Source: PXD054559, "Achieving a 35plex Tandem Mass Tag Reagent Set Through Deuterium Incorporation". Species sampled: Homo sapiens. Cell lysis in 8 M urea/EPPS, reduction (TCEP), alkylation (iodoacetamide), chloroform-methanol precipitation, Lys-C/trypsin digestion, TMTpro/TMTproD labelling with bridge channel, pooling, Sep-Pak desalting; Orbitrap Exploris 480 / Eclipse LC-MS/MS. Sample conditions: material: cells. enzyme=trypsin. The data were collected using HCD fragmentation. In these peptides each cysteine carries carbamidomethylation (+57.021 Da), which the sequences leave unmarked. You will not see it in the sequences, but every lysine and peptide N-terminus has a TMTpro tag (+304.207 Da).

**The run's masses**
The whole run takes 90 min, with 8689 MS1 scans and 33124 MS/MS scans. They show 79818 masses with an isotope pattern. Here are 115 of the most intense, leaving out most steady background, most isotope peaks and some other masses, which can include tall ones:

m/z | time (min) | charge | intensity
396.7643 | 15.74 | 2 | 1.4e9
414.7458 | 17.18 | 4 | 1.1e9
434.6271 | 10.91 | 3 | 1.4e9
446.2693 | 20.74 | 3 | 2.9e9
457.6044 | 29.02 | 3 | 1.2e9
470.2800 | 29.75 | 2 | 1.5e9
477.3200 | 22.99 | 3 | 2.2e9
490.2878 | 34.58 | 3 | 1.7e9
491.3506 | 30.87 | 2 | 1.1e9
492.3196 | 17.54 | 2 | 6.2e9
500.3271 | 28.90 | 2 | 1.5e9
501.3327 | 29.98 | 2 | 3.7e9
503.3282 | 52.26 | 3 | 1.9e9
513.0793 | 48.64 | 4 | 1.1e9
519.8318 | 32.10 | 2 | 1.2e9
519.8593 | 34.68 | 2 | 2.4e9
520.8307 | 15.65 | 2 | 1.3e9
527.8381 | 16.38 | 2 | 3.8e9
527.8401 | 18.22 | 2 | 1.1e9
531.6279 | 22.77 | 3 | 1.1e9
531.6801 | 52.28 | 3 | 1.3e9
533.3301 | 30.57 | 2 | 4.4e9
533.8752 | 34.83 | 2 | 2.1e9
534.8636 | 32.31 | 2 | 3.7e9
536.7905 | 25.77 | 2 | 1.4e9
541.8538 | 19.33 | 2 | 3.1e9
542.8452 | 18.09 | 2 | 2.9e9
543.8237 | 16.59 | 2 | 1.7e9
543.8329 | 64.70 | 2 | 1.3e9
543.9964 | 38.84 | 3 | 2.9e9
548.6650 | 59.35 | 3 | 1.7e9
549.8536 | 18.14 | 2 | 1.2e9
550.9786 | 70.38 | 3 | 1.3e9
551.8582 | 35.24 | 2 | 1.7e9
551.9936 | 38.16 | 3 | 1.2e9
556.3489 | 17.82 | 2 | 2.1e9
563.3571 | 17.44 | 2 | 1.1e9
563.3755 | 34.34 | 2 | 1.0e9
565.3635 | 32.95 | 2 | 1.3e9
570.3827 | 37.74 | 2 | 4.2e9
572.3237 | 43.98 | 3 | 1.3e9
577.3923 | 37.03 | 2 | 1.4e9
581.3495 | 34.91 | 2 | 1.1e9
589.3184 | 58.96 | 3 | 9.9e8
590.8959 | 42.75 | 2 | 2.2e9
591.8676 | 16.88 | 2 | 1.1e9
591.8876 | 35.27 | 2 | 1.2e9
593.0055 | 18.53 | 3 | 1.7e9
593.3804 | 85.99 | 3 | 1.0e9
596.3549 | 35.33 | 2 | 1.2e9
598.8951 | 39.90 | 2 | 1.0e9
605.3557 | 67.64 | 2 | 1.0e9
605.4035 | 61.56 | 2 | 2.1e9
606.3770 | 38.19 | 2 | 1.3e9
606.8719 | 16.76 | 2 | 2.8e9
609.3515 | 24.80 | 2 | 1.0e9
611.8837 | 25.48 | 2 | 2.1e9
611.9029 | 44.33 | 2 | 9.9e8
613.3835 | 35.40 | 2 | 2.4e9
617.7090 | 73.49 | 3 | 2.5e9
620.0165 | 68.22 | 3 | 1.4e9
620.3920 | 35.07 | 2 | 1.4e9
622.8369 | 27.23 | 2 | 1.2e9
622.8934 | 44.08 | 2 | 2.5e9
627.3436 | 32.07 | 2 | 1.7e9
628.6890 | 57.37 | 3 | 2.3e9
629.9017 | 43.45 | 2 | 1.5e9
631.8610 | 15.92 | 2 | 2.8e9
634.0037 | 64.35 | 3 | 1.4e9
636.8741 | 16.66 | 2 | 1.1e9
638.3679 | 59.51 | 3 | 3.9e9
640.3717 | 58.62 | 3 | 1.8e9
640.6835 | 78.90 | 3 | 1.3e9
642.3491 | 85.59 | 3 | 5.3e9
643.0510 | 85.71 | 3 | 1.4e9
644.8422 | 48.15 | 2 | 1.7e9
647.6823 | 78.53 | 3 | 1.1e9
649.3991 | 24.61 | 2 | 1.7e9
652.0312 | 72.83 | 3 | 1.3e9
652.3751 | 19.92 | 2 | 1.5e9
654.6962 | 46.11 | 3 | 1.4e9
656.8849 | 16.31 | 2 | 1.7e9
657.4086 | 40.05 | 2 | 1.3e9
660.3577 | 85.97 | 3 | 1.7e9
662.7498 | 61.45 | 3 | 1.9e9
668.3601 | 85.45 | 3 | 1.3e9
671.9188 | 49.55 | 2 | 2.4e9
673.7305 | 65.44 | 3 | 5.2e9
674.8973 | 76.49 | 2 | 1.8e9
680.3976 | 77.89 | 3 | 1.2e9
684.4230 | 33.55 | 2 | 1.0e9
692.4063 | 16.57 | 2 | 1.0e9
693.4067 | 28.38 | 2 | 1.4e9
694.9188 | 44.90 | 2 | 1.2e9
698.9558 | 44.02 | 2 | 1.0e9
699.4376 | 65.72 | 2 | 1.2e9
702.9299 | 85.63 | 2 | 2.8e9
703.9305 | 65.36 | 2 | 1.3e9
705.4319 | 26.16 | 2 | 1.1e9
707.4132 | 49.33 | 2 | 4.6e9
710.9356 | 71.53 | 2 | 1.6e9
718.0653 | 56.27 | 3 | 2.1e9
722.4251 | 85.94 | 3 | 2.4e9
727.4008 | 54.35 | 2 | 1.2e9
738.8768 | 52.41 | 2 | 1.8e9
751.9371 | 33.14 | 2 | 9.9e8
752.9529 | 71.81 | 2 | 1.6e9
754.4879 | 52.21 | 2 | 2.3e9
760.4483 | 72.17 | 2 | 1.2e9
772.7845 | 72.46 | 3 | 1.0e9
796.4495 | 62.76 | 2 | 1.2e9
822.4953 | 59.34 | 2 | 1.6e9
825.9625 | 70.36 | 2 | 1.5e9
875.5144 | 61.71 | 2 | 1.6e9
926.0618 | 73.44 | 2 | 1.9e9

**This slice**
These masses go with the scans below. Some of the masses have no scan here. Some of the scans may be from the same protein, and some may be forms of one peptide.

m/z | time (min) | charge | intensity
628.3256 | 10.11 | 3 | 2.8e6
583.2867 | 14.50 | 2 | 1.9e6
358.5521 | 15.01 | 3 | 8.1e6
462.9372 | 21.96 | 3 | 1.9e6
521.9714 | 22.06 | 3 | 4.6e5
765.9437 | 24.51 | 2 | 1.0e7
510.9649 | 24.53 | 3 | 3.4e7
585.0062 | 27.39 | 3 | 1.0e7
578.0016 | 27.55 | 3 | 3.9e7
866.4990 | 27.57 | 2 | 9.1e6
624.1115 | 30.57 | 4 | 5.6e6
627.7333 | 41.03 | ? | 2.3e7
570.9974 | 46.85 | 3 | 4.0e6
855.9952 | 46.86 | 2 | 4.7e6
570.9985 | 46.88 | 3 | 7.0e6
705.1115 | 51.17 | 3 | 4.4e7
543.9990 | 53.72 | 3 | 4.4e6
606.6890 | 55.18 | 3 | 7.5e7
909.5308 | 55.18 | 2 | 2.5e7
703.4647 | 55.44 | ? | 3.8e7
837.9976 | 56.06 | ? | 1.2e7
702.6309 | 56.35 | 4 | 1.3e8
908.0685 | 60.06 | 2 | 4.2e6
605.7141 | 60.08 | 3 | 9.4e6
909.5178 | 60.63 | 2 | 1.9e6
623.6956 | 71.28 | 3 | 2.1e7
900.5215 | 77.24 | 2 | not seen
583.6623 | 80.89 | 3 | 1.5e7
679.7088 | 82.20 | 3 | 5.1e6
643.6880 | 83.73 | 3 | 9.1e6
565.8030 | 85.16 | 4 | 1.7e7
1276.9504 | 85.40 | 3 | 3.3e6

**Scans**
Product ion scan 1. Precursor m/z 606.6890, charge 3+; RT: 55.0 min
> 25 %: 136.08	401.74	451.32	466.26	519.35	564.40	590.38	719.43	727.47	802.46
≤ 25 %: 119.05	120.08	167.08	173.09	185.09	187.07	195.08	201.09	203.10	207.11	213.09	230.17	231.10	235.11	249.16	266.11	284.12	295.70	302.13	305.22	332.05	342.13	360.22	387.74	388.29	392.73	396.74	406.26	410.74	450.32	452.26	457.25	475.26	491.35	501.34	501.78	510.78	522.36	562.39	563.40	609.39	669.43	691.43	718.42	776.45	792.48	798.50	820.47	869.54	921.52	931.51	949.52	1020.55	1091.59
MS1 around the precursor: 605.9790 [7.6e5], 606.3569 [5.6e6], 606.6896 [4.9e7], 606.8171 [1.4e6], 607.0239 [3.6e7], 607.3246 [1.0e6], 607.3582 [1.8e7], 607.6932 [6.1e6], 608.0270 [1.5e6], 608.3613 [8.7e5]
Annotated peaks: 451.32 [y1 +K], 564.40 [y2 +L], 727.47 [y3 +Y], 798.50 [y4 +A], 869.54 [y5 +A], 406.26 [b1 +T], 519.35 [b2 +I], 590.38 [b3 +A], 719.43 [b4 +E], 820.47 [b5 +T], 949.52 [b6 +E], 1020.55 [b7 +A], 1091.59 [b8 +A], 501.34 [b2-H2O], 802.46 [b5-H2O], 931.51 [b6-H2O], 491.35 [a2], 562.39 [a3], 691.43 [a4], 792.48 [a5], 921.52 [a6], 173.09 [int(AE-CO)], 201.09 [int(AE)], 203.10 [int(ET-CO)], 207.11 [int(AY-CO)], 213.09 [int(ET-H2O)], 231.10 [int(ET)], 235.11 [int(AY)], 284.12 [int(AET-H2O)], 302.13 [int(AET)], 136.08 [imm(Y)], 305.22 [whole tag]
Suggested sequence: TIAETEAAYLK
Probability: 0.99

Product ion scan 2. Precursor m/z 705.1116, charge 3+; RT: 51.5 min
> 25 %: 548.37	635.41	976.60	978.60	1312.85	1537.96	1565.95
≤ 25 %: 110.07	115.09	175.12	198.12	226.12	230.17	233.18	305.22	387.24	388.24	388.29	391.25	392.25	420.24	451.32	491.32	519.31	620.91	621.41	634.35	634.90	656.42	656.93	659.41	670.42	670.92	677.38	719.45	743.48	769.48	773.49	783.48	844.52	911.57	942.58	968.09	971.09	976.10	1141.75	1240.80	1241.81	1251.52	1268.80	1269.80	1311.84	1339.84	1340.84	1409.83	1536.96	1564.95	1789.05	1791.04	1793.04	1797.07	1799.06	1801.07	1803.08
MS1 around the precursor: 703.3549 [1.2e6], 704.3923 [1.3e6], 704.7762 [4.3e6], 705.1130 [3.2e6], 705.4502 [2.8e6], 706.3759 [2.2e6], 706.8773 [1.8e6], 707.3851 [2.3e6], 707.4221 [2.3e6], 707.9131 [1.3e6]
Annotated peaks: 451.32 [y1 +K], 548.37 [y2 +P], 773.49 [y4 +PQ], 844.52 [y5 +A], 392.25 [b1 +S], 491.32 [b2 +V], 1268.80 [b9], 634.90 [b9^2], 1339.84 [b10 +A], 670.42 [b10^2], 1564.95 [b12 +PQ], 659.41 [y3-NH3], 743.48 [b4-NH3], 911.57 [b6-NH3], 1311.84 [a10], 1536.96 [a12], 305.22 [whole tag], 635.41 [b9^2 13C], 670.92 [b10^2 13C], 1269.80 [b9 13C], 1312.85 [a10 13C], 1340.84 [b10 13C], 1537.96 [a12 13C], 1565.95 [b12 13C]
Suggested sequence: SVLRPAVLQAPQPK at M+1
Probability: 0.85
Runners-up: none of these 0.15

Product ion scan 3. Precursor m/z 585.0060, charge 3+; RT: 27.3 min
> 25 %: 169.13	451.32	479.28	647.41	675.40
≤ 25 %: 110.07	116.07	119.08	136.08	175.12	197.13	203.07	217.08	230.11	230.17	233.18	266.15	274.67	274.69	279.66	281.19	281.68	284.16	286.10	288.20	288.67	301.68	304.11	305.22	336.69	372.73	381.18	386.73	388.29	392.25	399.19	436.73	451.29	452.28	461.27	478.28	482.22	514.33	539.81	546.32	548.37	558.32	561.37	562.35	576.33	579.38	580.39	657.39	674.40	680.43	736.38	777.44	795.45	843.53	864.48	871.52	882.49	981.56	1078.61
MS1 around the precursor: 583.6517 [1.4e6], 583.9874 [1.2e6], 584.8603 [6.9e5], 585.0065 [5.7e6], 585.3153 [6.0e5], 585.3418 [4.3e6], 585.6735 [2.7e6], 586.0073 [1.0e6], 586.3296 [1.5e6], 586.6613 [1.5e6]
Annotated peaks: 451.32 [y1 +K], 579.38 [y2 +Q], 680.43 [y3 +T], 795.45 [y4 +D], 882.49 [y5 +S], 981.56 [y6 +V], 1078.61 [y7 +P], 539.81 [y7^2], 392.25 [b1 +S], 479.28 [b2 +S], 576.33 [b3 +P], 675.40 [b4 +V], 871.52 [b6 +PV], 561.37 [y2-H2O], 562.35 [y2-NH3], 281.68 [y2-NH3^2], 777.44 [y4-H2O], 864.48 [y5-H2O], 461.27 [b2-H2O], 558.32 [b3-H2O], 657.39 [b4-H2O], 451.29 [a2], 647.41 [a4], 843.53 [a6], 169.13 [int(PV-CO)], 197.13 [int(PV)], 203.07 [int(SD)], 217.08 [int(DT)], 230.11 [int(TQ)], 266.15 [int(SPV-H2O)], 284.16 [int(SPV)], 286.10 [int(SDT-H2O)], 304.11 [int(SDT)], 399.19 [int(PVSD)], 305.22 [whole tag]
Suggested sequence: SSPVPVSDTQK
Probability: 0.99

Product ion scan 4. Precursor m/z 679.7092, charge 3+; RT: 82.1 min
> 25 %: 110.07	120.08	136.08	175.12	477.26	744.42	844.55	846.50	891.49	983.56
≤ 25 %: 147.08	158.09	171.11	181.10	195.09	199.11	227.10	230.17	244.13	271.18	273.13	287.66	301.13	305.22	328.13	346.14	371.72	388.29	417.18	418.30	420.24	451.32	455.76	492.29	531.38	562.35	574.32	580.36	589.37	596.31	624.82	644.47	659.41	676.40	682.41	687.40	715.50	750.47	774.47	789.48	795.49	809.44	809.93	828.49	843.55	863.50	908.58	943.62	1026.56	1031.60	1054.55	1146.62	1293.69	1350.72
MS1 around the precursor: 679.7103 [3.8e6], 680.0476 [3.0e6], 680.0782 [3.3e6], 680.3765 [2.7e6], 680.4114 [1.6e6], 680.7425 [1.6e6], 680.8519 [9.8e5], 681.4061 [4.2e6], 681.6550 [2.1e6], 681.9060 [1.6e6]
Annotated peaks: 175.12 [y1 +R], 589.37 [y5], 676.40 [y6 +S], 789.48 [y7 +L], 846.50 [y8 +G], 983.56 [y9 +H], 492.29 [y9^2], 1146.62 [y10 +Y], 1293.69 [y11 +F], 1350.72 [y12 +G], 809.44 [y15^2 +GPL], 420.24 [b1 +D], 477.26 [b2 +G], 574.32 [b3 +P], 687.40 [b4 +L], 744.42 [b5 +G], 891.49 [b6 +F], 1054.55 [b7 +Y], 596.31 [b8^2 +H], 624.82 [b9^2 +G], 158.09 [y1-NH3], 271.18 [y2-NH3], 828.49 [y8-H2O], 659.41 [a4], 863.50 [a6], 1026.56 [a7], 171.11 [int(LG)], 195.09 [int(HG)], 273.13 [int(YH-CO)], 301.13 [int(YH)], 110.07 [imm(H)], 120.08 [imm(F)], 136.08 [imm(Y)], 305.22 [whole tag]
Suggested sequence: DGPLGFYHGLSSTLLR
Probability: 0.99

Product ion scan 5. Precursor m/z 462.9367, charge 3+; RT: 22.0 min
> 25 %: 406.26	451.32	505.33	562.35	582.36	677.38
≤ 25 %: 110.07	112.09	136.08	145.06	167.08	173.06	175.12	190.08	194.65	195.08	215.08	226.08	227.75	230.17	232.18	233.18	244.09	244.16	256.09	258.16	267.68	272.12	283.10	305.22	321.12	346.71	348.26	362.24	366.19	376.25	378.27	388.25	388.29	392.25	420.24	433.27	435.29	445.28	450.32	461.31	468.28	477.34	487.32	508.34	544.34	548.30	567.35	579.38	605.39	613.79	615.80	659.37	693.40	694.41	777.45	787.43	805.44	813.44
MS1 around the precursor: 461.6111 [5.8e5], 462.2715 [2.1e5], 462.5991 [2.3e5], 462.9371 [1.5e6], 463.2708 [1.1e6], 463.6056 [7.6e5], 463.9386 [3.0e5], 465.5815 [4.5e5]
Annotated peaks: 451.32 [y1 +K], 582.36 [y2 +M], 406.26 [b1 +T], 505.33 [b2 +V], 562.35 [b3 +G], 677.38 [b4 +D], 805.44 [b5 +Q], 693.40 [y3-NH3], 487.32 [b2-H2O], 544.34 [b3-H2O], 659.37 [b4-H2O], 787.43 [b5-H2O], 378.27 [a1], 477.34 [a2], 777.45 [a5], 145.06 [int(GD-CO)], 173.06 [int(GD)], 244.09 [int(DQ)], 272.12 [int(VGD)], 305.22 [whole tag]
Suggested sequence: TVGDQMK
Probability: 0.99

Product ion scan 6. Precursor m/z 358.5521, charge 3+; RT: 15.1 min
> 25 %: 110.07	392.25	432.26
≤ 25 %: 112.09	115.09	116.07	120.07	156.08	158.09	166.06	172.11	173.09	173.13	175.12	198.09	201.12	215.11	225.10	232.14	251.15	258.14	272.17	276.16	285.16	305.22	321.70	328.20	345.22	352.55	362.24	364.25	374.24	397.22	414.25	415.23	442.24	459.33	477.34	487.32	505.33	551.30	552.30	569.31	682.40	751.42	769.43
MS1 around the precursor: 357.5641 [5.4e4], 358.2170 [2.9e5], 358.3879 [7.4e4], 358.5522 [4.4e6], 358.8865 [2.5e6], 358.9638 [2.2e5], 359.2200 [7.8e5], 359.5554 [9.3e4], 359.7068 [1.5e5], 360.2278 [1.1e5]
Annotated peaks: 175.12 [y1 +R], 232.14 [y2 +G], 345.22 [y3 +L], 432.26 [y4 +S], 569.31 [y5 +H], 285.16 [y5^2], 682.40 [y6 +L], 392.25 [b1 +S], 505.33 [b2 +L], 321.70 [b3^2 +H], 158.09 [y1-NH3], 215.11 [y2-NH3], 328.20 [y3-NH3], 414.25 [y4-H2O], 415.23 [y4-NH3], 551.30 [y5-H2O], 276.16 [y5-H2O^2], 487.32 [b2-H2O], 364.25 [a1], 477.34 [a2], 352.55 [prec-H2O^3], 173.13 [int(SL-CO)], 201.12 [int(SL)], 225.10 [int(HS)], 251.15 [int(LH)], 258.14 [int(SLG)], 110.07 [imm(H)], 112.09 [imm(R-NH3)], 305.22 [whole tag]
Suggested sequence: SLHSLGR
Probability: 0.99

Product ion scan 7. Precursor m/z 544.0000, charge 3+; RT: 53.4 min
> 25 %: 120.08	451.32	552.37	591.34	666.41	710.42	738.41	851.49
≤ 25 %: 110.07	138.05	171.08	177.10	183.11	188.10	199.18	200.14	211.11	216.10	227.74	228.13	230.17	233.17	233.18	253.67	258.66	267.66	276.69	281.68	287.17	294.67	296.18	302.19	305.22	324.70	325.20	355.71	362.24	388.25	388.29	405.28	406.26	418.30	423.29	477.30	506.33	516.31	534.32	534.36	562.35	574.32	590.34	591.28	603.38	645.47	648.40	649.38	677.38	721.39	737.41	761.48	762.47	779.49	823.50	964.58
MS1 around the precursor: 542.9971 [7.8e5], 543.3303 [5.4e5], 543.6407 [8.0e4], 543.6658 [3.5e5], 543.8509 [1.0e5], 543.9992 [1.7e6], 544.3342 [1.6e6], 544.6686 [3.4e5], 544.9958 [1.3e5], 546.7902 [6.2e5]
Annotated peaks: 451.32 [y1 +K], 552.37 [y2 +T], 276.69 [y2^2], 666.41 [y3 +N], 779.49 [y4 +L], 406.26 [b1 +T], 534.32 [b2 +Q], 591.34 [b3 +G], 738.41 [b4 +F], 851.49 [b5 +I], 964.58 [b6 +L], 534.36 [y2-H2O], 648.40 [y3-H2O], 649.38 [y3-NH3], 324.70 [y3-H2O^2], 325.20 [y3-NH3^2], 761.48 [y4-H2O], 762.47 [y4-NH3], 516.31 [b2-H2O], 574.32 [b3-NH3], 721.39 [b4-NH3], 506.33 [a2], 710.42 [a4], 823.50 [a5], 188.10 [int(NT-CO)], 200.14 [int(LN-CO)], 216.10 [int(NT)], 228.13 [int(LN)], 120.08 [imm(F)], 305.22 [whole tag]
Suggested sequence: TQGFILNTK
Probability: 0.99

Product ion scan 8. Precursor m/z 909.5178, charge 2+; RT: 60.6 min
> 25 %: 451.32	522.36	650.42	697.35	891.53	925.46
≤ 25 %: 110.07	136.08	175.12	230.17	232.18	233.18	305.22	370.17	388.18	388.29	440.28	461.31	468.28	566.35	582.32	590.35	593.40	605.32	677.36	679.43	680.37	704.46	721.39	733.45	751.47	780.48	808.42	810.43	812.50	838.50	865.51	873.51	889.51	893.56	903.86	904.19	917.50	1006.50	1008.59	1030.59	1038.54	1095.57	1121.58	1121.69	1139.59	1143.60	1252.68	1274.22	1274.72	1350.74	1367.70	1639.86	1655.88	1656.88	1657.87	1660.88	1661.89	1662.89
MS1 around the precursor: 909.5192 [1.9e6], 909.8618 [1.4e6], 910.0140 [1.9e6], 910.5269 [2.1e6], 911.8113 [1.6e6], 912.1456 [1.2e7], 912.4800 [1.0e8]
Annotated peaks: 451.32 [y1 +K], 566.35 [y2 +D], 679.43 [y3 +I], 780.48 [y4 +T], 893.56 [y5 +L], 1008.59 [y6 +D], 1350.74 [y9 +NDI], 468.28 [b1 +Y], 582.32 [b2 +N], 697.35 [b3 +D], 810.43 [b4 +I], 925.46 [b5 +D], 1038.54 [b6 +L], 1139.59 [b7 +T], 1252.68 [b8 +I], 1367.70 [b9 +D], 1121.58 [b7-H2O], 440.28 [a1], 136.08 [imm(Y)], 305.22 [whole tag]
Suggested sequence: YNDIDLTIDK
Probability: 0.90

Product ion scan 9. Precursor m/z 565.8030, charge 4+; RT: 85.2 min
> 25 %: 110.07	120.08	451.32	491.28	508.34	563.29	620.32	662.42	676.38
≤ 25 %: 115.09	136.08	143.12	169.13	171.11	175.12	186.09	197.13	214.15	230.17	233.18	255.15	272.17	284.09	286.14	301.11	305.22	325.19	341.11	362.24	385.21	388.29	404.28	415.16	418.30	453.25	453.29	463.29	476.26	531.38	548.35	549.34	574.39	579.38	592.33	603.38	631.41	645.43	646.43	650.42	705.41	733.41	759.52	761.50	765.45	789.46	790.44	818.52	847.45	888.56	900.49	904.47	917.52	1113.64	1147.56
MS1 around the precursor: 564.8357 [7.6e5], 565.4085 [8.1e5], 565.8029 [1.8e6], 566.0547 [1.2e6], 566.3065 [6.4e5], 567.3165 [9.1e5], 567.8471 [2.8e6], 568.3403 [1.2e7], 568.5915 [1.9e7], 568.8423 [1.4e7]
Annotated peaks: 175.12 [y1 +R], 272.17 [y2 +P], 476.26 [y4 +GF], 563.29 [y5 +S], 676.38 [y6 +L], 789.46 [y7 +L], 917.52 [y8 +Q], 1113.64 [y10 +PV], 362.24 [b1 +G], 491.28 [b2 +E], 620.32 [b3 +E], 733.41 [b4 +L], 847.45 [b6 +GG], 904.47 [b7 +G], 1147.56 [b9 +QD], 255.15 [y2-NH3], 900.49 [y8-NH3], 463.29 [a2], 592.33 [a3], 705.41 [a4], 143.12 [int(LG-CO)], 169.13 [int(PV-CO)], 171.11 [int(LG)], 186.09 [int(GQ)], 197.13 [int(PV)], 301.11 [int(GQD)], 325.19 [int(PVQ)], 120.08 [imm(F)], 305.22 [whole tag]
Suggested sequence: GEELGGGQDPVQLLSGFPR
Probability: 0.99

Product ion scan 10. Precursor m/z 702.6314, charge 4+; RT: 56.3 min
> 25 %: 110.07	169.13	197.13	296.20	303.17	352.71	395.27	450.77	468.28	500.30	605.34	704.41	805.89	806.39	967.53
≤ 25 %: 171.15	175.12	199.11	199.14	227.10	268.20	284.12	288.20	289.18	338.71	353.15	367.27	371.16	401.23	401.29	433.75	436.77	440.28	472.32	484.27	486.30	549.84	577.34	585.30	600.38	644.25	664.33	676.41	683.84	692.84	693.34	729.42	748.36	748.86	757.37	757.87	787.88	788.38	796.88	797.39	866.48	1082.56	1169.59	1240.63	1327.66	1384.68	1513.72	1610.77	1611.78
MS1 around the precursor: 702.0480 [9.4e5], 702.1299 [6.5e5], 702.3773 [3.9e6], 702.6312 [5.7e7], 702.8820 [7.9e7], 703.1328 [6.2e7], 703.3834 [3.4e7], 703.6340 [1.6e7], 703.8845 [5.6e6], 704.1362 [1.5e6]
Annotated peaks: 175.12 [y1 +R], 288.20 [y2 +L], 401.29 [y3 +I], 472.32 [y4 +A], 600.38 [y5 +Q], 729.42 [y6 +E], 866.48 [y7 +H], 433.75 [y7^2], 967.53 [y8 +T], 484.27 [y8^2], 1082.56 [y9 +D], 1169.59 [y10 +S], 585.30 [y10^2], 1240.63 [y11 +A], 1327.66 [y12 +S], 664.33 [y12^2], 1384.68 [y13 +G], 692.84 [y13^2], 1513.72 [y14 +E], 757.37 [y14^2], 1610.77 [y15 +P], 805.89 [y15^2], 468.28 [b1 +Y], 605.34 [b2 +H], 303.17 [b2^2], 704.41 [b3 +V], 352.71 [b3^2], 401.23 [b4^2 +P], 450.77 [b5^2 +V], 500.30 [b6^2 +V], 549.84 [b7^2 +V], 683.84 [y13-H2O^2], 748.36 [y14-H2O^2], 796.88 [y15-H2O^2], 797.39 [y15-NH3^2], 440.28 [a1], 577.34 [a2], 676.41 [a3], 169.13 [int(VP-CO)], 171.15 [int(VV-CO)], 197.13 [int(VP)], 199.11 [int(PE-CO)], 199.14 [int(VV)], 227.10 [int(PE)], 284.12 [int(PEG)], 296.20 [int(VPV)], 371.16 [int(PEGS)], 395.27 [int(VPVV)], 110.07 [imm(H)], 693.34 [y13^2 13C], 748.86 [y14-H2O^2 13C], 757.87 [y14^2 13C], 806.39 [y15^2 13C], 1611.78 [y15 13C]
Suggested sequence: YHVPVVVVPEGSASDTHEQAILR
Probability: 0.99

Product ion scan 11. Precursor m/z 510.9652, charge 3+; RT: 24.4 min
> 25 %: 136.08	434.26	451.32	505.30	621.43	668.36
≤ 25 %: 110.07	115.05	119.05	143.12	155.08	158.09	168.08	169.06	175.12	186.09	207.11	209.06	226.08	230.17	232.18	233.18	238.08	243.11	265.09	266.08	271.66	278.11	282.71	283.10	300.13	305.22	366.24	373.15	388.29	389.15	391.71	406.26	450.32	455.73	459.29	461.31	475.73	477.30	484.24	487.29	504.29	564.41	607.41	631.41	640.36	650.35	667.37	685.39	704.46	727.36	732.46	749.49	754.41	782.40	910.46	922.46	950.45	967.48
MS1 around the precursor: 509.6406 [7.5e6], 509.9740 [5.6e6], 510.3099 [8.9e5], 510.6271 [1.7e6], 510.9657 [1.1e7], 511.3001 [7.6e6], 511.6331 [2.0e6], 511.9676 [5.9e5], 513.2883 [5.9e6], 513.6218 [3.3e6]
Annotated peaks: 451.32 [y1 +K], 564.41 [y2 +L], 282.71 [y2^2], 621.43 [y3 +G], 749.49 [y4 +Q], 434.26 [b1 +E], 505.30 [b2 +A], 668.36 [b3 +Y], 782.40 [b4 +N], 910.46 [b5 +Q], 967.48 [b6 +G], 732.46 [y4-NH3], 487.29 [b2-H2O], 650.35 [b3-H2O], 950.45 [b6-NH3], 406.26 [a1], 477.30 [a2], 640.36 [a3], 754.41 [a4], 158.09 [int(QG-CO)], 186.09 [int(QG)], 243.11 [int(NQ)], 278.11 [int(YN)], 300.13 [int(NQG)], 136.08 [imm(Y)], 305.22 [whole tag]
Suggested sequence: EAYNQGLK
Probability: 0.99

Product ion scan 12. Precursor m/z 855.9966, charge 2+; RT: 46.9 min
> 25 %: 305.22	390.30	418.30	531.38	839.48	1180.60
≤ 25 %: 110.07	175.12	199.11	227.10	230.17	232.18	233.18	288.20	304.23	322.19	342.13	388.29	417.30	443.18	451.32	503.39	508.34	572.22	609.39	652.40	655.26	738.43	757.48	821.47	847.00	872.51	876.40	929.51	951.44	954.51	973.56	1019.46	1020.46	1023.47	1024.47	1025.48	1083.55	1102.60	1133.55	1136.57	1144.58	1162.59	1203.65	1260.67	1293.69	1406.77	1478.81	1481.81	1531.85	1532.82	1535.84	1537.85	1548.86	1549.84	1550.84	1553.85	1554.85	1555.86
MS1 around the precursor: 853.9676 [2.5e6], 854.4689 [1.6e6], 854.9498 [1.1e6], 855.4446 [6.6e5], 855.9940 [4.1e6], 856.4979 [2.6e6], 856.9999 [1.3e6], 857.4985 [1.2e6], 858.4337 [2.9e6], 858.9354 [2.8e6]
Annotated peaks: 451.32 [y1 +K], 508.34 [y2 +G], 609.39 [y3 +T], 738.43 [y4 +E], 839.48 [y5 +T], 954.51 [y6 +D], 1083.55 [y7 +E], 1180.60 [y8 +P], 1293.69 [y9 +L], 418.30 [b1 +L], 531.38 [b2 +L], 757.48 [b4 +PE], 872.51 [b5 +D], 973.56 [b6 +T], 1102.60 [b7 +E], 1203.65 [b8 +T], 1260.67 [b9 +G], 821.47 [y5-H2O], 1162.59 [y8-H2O], 390.30 [a1], 503.39 [a2], 199.11 [int(PE-CO)], 227.10 [int(PE)], 342.13 [int(PED)], 443.18 [int(PEDT)], 572.22 [int(PEDTE)], 305.22 [whole tag]
Suggested sequence: LLPEDTETGK
Probability: 0.99

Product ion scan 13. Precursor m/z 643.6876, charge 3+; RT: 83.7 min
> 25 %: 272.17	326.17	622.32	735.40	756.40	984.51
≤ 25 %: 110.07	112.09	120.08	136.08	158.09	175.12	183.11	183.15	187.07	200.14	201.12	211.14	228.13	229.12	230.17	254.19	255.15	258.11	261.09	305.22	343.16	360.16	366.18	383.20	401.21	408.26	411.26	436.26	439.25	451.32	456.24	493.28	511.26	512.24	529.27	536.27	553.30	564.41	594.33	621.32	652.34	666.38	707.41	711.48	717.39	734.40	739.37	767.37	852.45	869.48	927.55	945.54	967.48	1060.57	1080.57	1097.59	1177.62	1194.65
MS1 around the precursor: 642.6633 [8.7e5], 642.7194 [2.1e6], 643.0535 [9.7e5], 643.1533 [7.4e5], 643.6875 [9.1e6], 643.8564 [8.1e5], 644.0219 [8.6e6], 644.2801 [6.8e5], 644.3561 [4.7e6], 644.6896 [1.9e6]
Annotated peaks: 175.12 [y1 +R], 272.17 [y2 +P], 401.21 [y3 +E], 529.27 [y4 +Q], 756.40 [y6 +NI], 869.48 [y7 +I], 984.51 [y8 +D], 1097.59 [y9 +L], 1194.65 [y10 +P], 436.26 [b1 +M], 493.28 [b2 +G], 622.32 [b3 +E], 735.40 [b4 +L], 945.54 [b6 +PL], 1060.57 [b7 +D], 158.09 [y1-NH3], 255.15 [y2-NH3], 383.20 [y3-H2O], 511.26 [y4-H2O], 512.24 [y4-NH3], 739.37 [y6-NH3], 852.45 [y7-NH3], 967.48 [y8-NH3], 1080.57 [y9-NH3], 1177.62 [y10-NH3], 717.39 [b4-H2O], 408.26 [a1], 594.33 [a3], 707.41 [a4], 183.15 [int(LP-CO)], 187.07 [int(GE)], 200.14 [int(IN-CO)], 201.12 [int(LD-CO)], 211.14 [int(LP)], 228.13 [int(IN)], 229.12 [int(LD)], 258.11 [int(QE)], 326.17 [int(PLD)], 343.16 [int(DIN)], 439.25 [int(LPLD)], 456.24 [int(LDIN)], 553.30 [int(PLDIN)], 666.38 [int(PLDINI)], 112.09 [imm(R-NH3)], 305.22 [whole tag]
Suggested sequence: MGELPLDINIQEPR
Probability: 0.99

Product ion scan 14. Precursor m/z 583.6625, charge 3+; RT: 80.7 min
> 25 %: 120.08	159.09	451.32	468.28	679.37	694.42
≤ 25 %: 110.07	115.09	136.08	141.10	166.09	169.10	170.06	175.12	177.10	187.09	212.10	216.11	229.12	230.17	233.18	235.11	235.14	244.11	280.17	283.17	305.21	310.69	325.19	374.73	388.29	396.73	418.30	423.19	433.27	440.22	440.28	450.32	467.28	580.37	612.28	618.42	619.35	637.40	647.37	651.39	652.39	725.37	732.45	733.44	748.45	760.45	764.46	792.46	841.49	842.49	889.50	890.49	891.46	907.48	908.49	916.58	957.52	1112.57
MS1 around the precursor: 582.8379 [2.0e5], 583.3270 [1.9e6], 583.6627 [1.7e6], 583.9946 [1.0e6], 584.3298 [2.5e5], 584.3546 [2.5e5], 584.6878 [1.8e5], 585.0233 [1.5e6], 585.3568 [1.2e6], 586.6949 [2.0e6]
Annotated peaks: 451.32 [y1 +K], 637.40 [y2 +W], 694.42 [y3 +G], 841.49 [y4 +F], 468.28 [b1 +Y], 679.37 [b3 +PN], 792.46 [b4 +L], 907.48 [b5 +D], 310.69 [y2-NH3^2], 440.28 [a1], 764.46 [a4], 212.10 [int(PN)], 216.11 [int(GW-CO)], 229.12 [int(LD)], 244.11 [int(GW)], 325.19 [int(PNL)], 440.22 [int(PNLD)], 120.08 [imm(F)], 136.08 [imm(Y)], 159.09 [imm(W)], 305.21 [whole tag], 842.49 [y4 13C], 908.49 [b5 13C]
Suggested sequence: YPNLDFGWK at M+1
Probability: 0.99

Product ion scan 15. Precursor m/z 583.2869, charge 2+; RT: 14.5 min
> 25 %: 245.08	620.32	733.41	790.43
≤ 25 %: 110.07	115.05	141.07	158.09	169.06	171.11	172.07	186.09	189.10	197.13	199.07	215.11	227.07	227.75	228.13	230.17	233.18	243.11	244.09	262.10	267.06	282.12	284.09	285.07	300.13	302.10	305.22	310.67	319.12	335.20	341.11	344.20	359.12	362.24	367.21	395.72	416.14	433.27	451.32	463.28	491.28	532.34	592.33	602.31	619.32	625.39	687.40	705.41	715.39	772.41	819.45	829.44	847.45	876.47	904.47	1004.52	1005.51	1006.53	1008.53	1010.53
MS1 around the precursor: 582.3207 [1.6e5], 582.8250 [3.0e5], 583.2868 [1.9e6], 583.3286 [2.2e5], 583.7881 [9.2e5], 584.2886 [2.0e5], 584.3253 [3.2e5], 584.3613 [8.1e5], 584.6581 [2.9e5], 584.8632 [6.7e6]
Relative to scan 9, the neutral mass is about 1094.62 Da lighter. The peaks in common include scan 9's b1, b2, b3, b4, b6 and b7.
Annotated peaks: 262.10 [y2 +QD], 319.12 [y3 +G], 362.24 [b1 +G], 491.28 [b2 +E], 620.32 [b3 +E], 733.41 [b4 +L], 790.43 [b5 +G], 847.45 [b6 +G], 904.47 [b7 +G], 244.09 [y2-H2O], 245.08 [y2-NH3], 302.10 [y3-NH3], 359.12 [y4-NH3], 416.14 [y5-NH3], 602.31 [b3-H2O], 715.39 [b4-H2O], 772.41 [b5-H2O], 829.44 [b6-H2O], 463.28 [a2], 592.33 [a3], 705.41 [a4], 819.45 [a6], 876.47 [a7], 115.05 [int(GG)], 158.09 [int(GQ-CO)], 171.11 [int(LG)], 172.07 [int(GGG)], 186.09 [int(GQ)], 228.13 [int(LGG)], 243.11 [int(GGQ)], 300.13 [int(GGGQ)], 305.22 [whole tag]
Suggested sequence: GEELGGGQD
Probability: 0.99

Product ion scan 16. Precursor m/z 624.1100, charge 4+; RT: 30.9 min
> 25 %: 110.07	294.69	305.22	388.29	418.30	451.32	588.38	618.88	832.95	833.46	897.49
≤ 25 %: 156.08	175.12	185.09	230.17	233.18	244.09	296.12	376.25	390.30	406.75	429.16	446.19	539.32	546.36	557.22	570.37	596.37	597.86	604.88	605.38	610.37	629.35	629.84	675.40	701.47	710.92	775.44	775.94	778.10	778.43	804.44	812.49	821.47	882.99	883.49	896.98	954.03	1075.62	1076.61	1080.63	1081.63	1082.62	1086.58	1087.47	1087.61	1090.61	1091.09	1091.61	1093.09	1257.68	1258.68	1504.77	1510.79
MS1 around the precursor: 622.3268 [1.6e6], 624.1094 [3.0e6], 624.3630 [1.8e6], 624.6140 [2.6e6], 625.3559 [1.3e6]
Annotated peaks: 451.32 [y1 +K], 588.38 [y2 +H], 294.69 [y2^2], 701.47 [y3 +I], 1257.68 [y8], 629.35 [y8^2], 418.30 [b1 +L], 546.36 [b2 +Q], 675.40 [b3 +E], 804.44 [b4 +E], 618.88 [b5^2 +K], 710.92 [b7^2 +PS], 775.44 [b8^2 +E], 832.95 [b9^2 +D], 896.98 [b10^2 +Q], 570.37 [y2-H2O], 812.49 [y4-NH3], 406.75 [y4-NH3^2], 610.37 [b5-NH3^2], 390.30 [a1], 185.09 [int(PS)], 244.09 [int(DQ)], 429.16 [int(PSED)], 557.22 [int(PSEDQ)], 110.07 [imm(H)], 305.22 [whole tag], 629.84 [y8^2 13C], 775.94 [b8^2 13C], 897.49 [b10^2 13C], 1258.68 [y8 13C]
Suggested sequence: LQEEKPSEDQIHK
Probability: 0.99

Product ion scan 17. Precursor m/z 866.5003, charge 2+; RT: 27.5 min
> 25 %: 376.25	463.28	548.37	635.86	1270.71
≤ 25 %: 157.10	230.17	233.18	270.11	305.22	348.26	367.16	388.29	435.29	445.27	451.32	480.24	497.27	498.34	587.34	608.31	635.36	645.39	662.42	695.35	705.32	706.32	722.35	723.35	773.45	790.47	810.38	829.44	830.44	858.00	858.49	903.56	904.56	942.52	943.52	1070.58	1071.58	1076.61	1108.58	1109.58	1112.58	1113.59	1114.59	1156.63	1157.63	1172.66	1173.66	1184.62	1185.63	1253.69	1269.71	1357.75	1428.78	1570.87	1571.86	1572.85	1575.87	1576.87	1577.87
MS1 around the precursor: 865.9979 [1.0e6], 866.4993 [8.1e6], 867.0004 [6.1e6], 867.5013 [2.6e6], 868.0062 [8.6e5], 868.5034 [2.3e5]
Annotated peaks: 451.32 [y1 +K], 548.37 [y2 +P], 662.42 [y3 +N], 790.47 [y4 +Q], 903.56 [y5 +L], 1172.66 [y8 +PGD], 1269.71 [y9 +P], 635.36 [y9^2], 376.25 [b1 +A], 463.28 [b2 +S], 829.44 [b6], 942.52 [b7 +L], 1070.58 [b8 +Q], 1184.62 [b9 +N], 645.39 [y3-NH3], 773.45 [y4-NH3], 445.27 [b2-H2O], 348.26 [a1], 435.29 [a2], 1156.63 [a9], 270.11 [int(PGD)], 367.16 [int(PPGD)], 480.24 [int(PPGDL)], 608.31 [int(PPGDLQ)], 305.22 [whole tag], 830.44 [b6 13C], 1157.63 [a9 13C]
Suggested sequence: ASPPGDLQNPK
Probability: 0.99

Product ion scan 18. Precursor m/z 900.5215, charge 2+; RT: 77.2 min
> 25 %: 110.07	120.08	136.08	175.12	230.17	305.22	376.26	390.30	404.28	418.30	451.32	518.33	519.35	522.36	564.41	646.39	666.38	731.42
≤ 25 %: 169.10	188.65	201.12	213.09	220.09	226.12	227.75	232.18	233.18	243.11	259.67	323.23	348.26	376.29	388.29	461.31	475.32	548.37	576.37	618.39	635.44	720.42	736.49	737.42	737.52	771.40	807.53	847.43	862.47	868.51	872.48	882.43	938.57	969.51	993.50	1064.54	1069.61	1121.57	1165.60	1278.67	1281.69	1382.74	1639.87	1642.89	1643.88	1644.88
Annotated peaks: 451.32 [y1 +K], 522.36 [y2 +A], 635.44 [y3 +L], 736.49 [y4 +T], 807.53 [y5 +A], 938.57 [y6 +M], 1069.61 [y7 +M], 1281.69 [y9 +PD], 1382.74 [y10 +T], 418.30 [b1 +I], 519.35 [b2 +T], 731.42 [b4 +PD], 862.47 [b5 +M], 993.50 [b6 +M], 1064.54 [b7 +A], 1165.60 [b8 +T], 1278.67 [b9 +L], 390.30 [a1], 305.22 [whole tag]
Suggested sequence: ITPDMMATLAK
Probability: 0.99

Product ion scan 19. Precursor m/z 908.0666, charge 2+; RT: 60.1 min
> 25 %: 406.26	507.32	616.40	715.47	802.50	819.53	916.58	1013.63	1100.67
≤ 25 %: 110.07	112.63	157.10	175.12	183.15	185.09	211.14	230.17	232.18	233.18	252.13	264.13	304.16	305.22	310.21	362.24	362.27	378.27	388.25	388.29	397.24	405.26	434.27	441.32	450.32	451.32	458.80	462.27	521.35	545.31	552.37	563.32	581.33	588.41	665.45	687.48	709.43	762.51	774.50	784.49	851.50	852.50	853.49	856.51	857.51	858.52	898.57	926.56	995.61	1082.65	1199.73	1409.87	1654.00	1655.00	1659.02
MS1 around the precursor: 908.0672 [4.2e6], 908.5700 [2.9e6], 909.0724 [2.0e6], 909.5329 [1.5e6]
Annotated peaks: 451.32 [y1 +K], 552.37 [y2 +T], 665.45 [y3 +L], 762.51 [y4 +P], 819.53 [y5 +G], 916.58 [y6 +P], 458.80 [y6^2], 1013.63 [y7 +P], 507.32 [y7^2], 1100.67 [y8 +S], 1199.73 [y9 +V], 1409.87 [y11 +PL], 406.26 [b1 +T], 616.40 [b3 +PL], 715.47 [b4 +V], 802.50 [b5 +S], 898.57 [y6-H2O], 995.61 [y7-H2O], 1082.65 [y8-H2O], 784.49 [b5-H2O], 378.27 [a1], 588.41 [a3], 687.48 [a4], 774.50 [a5], 157.10 [int(SP-CO)], 183.15 [int(PL-CO)], 185.09 [int(SP)], 211.14 [int(PL)], 252.13 [int(PPG)], 310.21 [int(PLV)], 397.24 [int(PLVS)], 462.27 [int(PPGPL)], 563.32 [int(PPGPLT)], 305.22 [whole tag]
Suggested sequence: TPLVSPPGPLTK
Probability: 0.99

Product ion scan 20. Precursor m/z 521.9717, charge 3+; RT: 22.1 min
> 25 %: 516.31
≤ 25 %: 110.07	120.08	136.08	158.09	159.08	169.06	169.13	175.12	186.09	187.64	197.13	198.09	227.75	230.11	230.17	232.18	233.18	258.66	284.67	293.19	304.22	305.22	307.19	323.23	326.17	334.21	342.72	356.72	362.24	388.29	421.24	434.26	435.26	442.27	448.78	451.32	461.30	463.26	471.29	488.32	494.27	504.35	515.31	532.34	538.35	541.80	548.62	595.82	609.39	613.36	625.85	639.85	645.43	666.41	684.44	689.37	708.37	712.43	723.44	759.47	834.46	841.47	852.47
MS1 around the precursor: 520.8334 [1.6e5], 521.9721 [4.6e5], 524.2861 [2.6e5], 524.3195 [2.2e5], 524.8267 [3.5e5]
Annotated peaks: 451.32 [y1 +K], 538.35 [y2 +S], 609.39 [y3 +A], 666.41 [y4 +G], 723.44 [y5 +G], 852.47 [y6 +E], 516.31 [b2 +PN], 613.36 [b3 +P], 712.43 [b4 +V], 841.47 [b5 +E], 834.46 [y6-H2O], 488.32 [a2], 684.44 [a4], 159.08 [int(AS)], 169.13 [int(PV-CO)], 186.09 [int(GGA)], 197.13 [int(PV)], 326.17 [int(PVE)], 305.22 [whole tag]
Suggested sequence: PNPVEGGASK
Probability: 0.99

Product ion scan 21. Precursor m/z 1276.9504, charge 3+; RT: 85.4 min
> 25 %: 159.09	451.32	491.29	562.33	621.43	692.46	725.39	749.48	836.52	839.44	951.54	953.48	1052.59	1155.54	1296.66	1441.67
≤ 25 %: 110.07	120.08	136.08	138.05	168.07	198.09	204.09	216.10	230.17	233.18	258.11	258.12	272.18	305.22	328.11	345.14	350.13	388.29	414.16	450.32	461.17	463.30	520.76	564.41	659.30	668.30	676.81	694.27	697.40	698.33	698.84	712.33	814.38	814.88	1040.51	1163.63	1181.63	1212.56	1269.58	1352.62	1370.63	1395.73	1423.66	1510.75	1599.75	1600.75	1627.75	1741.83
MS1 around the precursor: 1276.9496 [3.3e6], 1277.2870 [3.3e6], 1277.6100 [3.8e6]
Annotated peaks: 451.32 [y1 +K], 564.41 [y2 +L], 621.43 [y3 +G], 692.46 [y4 +A], 749.48 [y5 +G], 836.52 [y6 +S], 951.54 [y7 +D], 1052.59 [y8 +T], 1181.63 [y9 +E], 1296.66 [y10 +D], 1395.73 [y11 +V], 1510.75 [y12 +D], 491.29 [b1 +W], 562.33 [b2 +A], 725.39 [b3 +Y], 839.44 [b4 +N], 953.48 [b5 +N], 1040.51 [b6 +S], 1155.54 [b7 +D], 1212.56 [b8 +G], 1269.58 [b9 +G], 1370.63 [b10 +T], 1441.67 [b11 +A], 1627.75 [b12 +W], 1163.63 [y9-H2O], 1352.62 [b10-H2O], 1423.66 [b11-H2O], 463.30 [a1], 697.40 [a3], 1599.75 [a12], 198.09 [int(SQ-H2O)], 216.10 [int(SQ)], 258.11 [int(QE)], 258.12 [int(AW)], 345.14 [int(SQE)], 350.13 [int(SFD)], 120.08 [imm(F)], 136.08 [imm(Y)], 159.09 [imm(W)], 305.22 [whole tag], 1600.75 [a12 13C]
Suggested sequence: WAYNNSDGGTAWISQESFDVDETDSGAGLK
Probability: 0.99

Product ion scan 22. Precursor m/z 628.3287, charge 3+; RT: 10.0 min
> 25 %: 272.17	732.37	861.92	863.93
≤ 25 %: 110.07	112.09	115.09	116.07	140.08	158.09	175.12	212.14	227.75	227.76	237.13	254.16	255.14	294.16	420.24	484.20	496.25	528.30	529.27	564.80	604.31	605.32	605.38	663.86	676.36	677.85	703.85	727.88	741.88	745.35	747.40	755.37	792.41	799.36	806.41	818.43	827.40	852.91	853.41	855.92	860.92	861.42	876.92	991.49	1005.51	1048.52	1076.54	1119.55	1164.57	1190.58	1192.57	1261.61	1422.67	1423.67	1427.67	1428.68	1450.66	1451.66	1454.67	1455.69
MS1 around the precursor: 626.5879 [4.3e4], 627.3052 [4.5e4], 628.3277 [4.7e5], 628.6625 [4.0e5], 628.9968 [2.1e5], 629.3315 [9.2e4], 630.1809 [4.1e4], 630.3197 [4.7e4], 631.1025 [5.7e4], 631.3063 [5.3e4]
Annotated peaks: 175.12 [y1 +R], 272.17 [y2 +P], 529.27 [y4 +QE], 755.37 [y6 +PE], 604.31 [y11^2], 703.85 [y14^2 +GAA], 732.37 [y15^2 +G], 420.24 [b1 +D], 605.32 [b4 +GGA], 676.36 [b5 +A], 747.40 [b6 +A], 818.43 [b7 +A], 564.80 [b10^2 +GPR], 677.85 [b12^2 +PE], 741.88 [b13^2 +Q], 806.41 [b14^2 +E], 158.09 [y1-NH3], 254.16 [y2-H2O], 255.14 [y2-NH3], 991.49 [y8-NH3], 496.25 [y8-NH3^2], 1048.52 [y9-NH3], 1119.55 [y10-NH3], 1190.58 [y11-NH3], 1261.61 [y12-NH3], 484.20 [int(PEQE)], 112.09 [imm(R-NH3)]
Suggested sequence: DGGAAAAGPRPEQEPR
Probability: 0.99

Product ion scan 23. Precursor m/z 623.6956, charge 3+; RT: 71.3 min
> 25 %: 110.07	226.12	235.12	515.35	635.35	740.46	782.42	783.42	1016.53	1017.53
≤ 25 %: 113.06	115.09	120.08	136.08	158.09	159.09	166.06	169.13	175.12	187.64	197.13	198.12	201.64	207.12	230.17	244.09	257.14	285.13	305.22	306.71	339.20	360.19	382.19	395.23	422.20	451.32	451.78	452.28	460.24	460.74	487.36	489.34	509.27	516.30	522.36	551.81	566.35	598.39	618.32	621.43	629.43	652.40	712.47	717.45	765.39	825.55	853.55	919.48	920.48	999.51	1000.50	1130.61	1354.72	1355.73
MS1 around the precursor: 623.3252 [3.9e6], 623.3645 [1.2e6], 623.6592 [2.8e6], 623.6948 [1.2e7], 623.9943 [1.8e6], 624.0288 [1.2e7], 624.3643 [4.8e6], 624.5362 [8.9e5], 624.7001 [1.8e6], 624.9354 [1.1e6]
Annotated peaks: 175.12 [y1 +R], 635.35 [y5], 782.42 [y6 +F], 919.48 [y7 +H], 460.24 [y7^2], 1016.53 [y8 +P], 1354.72 [y11 +PQI], 515.35 [b2 +PI], 740.46 [b4 +PQ], 853.55 [b5 +I], 158.09 [y1-NH3], 422.20 [y3-NH3], 618.32 [y5-NH3], 765.39 [y6-NH3], 999.51 [y8-NH3], 487.36 [a2], 712.47 [a4], 825.55 [a5], 169.13 [int(PV-CO)], 197.13 [int(PV)], 198.12 [int(PQ-CO)], 207.12 [int(PH-CO)], 226.12 [int(PQ)], 235.12 [int(PH)], 257.14 [int(HF-CO)], 285.13 [int(HF)], 339.20 [int(IPQ)], 360.19 [int(PVY)], 382.19 [int(PHF)], 452.28 [int(IPQI)], 110.07 [imm(H)], 120.08 [imm(F)], 136.08 [imm(Y)], 305.22 [whole tag]
Suggested sequence: PIPQIPHFPVYTR
Probability: 0.99

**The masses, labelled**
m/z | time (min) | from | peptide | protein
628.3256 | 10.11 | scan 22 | DGGAAAAGPRPEQEPR | RNF169
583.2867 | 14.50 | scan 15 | GEELGGGQD | UBXN1
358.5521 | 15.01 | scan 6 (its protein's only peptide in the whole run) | SLHSLGR | MRI1 (rests on one peptide)
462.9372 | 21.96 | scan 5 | TVGDQMK | PRPF6
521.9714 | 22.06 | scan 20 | PNPVEGGASK | GCLC
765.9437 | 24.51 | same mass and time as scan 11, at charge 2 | EAYNQGLK | PRPF6
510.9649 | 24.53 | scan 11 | EAYNQGLK | PRPF6
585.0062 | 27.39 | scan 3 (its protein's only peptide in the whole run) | SSPVPVSDTQK | NOL8 (rests on one peptide)
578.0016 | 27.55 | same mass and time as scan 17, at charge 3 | ASPPGDLQNPK | DFFA
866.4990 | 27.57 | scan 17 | ASPPGDLQNPK | DFFA
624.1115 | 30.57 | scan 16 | LQEEKPSEDQIHK | RNF169
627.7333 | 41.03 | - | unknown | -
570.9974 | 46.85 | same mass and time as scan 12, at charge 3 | LLPEDTETGK | RNF169
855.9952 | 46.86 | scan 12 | LLPEDTETGK | RNF169
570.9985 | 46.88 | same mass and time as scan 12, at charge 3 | LLPEDTETGK | RNF169
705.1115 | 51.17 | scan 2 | SVLRPAVLQAPQPK at M+1 | RANBP3
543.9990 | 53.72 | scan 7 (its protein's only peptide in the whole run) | TQGFILNTK | WDR75 (rests on one peptide)
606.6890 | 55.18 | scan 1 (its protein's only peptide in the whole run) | TIAETEAAYLK | SSNA1 (rests on one peptide)
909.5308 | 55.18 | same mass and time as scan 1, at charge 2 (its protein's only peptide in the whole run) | TIAETEAAYLK | SSNA1 (rests on one peptide)
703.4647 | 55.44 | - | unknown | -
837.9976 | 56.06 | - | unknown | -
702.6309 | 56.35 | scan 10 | YHVPVVVVPEGSASDTHEQAILR | RPN2
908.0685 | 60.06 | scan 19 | TPLVSPPGPLTK | WIPF3
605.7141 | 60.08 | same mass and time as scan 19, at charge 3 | TPLVSPPGPLTK | WIPF3
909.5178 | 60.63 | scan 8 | YNDIDLTIDK | GCLC
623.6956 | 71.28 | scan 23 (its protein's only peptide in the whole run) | PIPQIPHFPVYTR | DICER1 (rests on one peptide)
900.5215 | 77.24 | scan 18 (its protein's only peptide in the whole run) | ITPDMMATLAK | NFRKB (rests on one peptide)
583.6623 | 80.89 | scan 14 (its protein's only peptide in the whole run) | YPNLDFGWK at M+1 | DICER1 (rests on one peptide)
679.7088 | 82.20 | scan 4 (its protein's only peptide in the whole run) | DGPLGFYHGLSSTLLR | SLC25A15 (rests on one peptide)
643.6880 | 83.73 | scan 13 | MGELPLDINIQEPR | SFXN3
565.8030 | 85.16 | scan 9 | GEELGGGQDPVQLLSGFPR | UBXN1
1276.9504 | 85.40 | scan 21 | WAYNNSDGGTAWISQESFDVDETDSGAGLK | DFFA

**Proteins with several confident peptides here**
- Scans 5 and 11: 2 peptides of Pre-mRNA-processing factor 6 (PRPF6, O94906). These scans cover residues 55-61 and 730-737 of its 941 residues.
- Scans 8 and 20: 2 peptides of Glutamate--cysteine ligase catalytic subunit (GCLC, P48506). These scans cover residues 162-171 and 343-352 of its 637 residues.
- Scans 9 and 15: 2 peptides of UBX domain-containing protein 1 (UBXN1, Q04323). These scans cover residues 248-266 of its 297 residues.
- Scans 12, 16 and 22: 3 peptides of E3 ubiquitin-protein ligase RNF169 (RNF169, Q8NCN4). These scans cover residues 146-161 and 198-220 of its 708 residues.
- Scans 14 and 23: 2 peptides of Endoribonuclease Dicer (DICER1, Q9UPY3). These scans cover residues 809-821 and 1091-1099 of its 1922 residues.
- Scans 17 and 21: 2 peptides of DNA fragmentation factor subunit alpha (DFFA, O00273). These scans cover residues 94-123 and 314-324 of its 331 residues.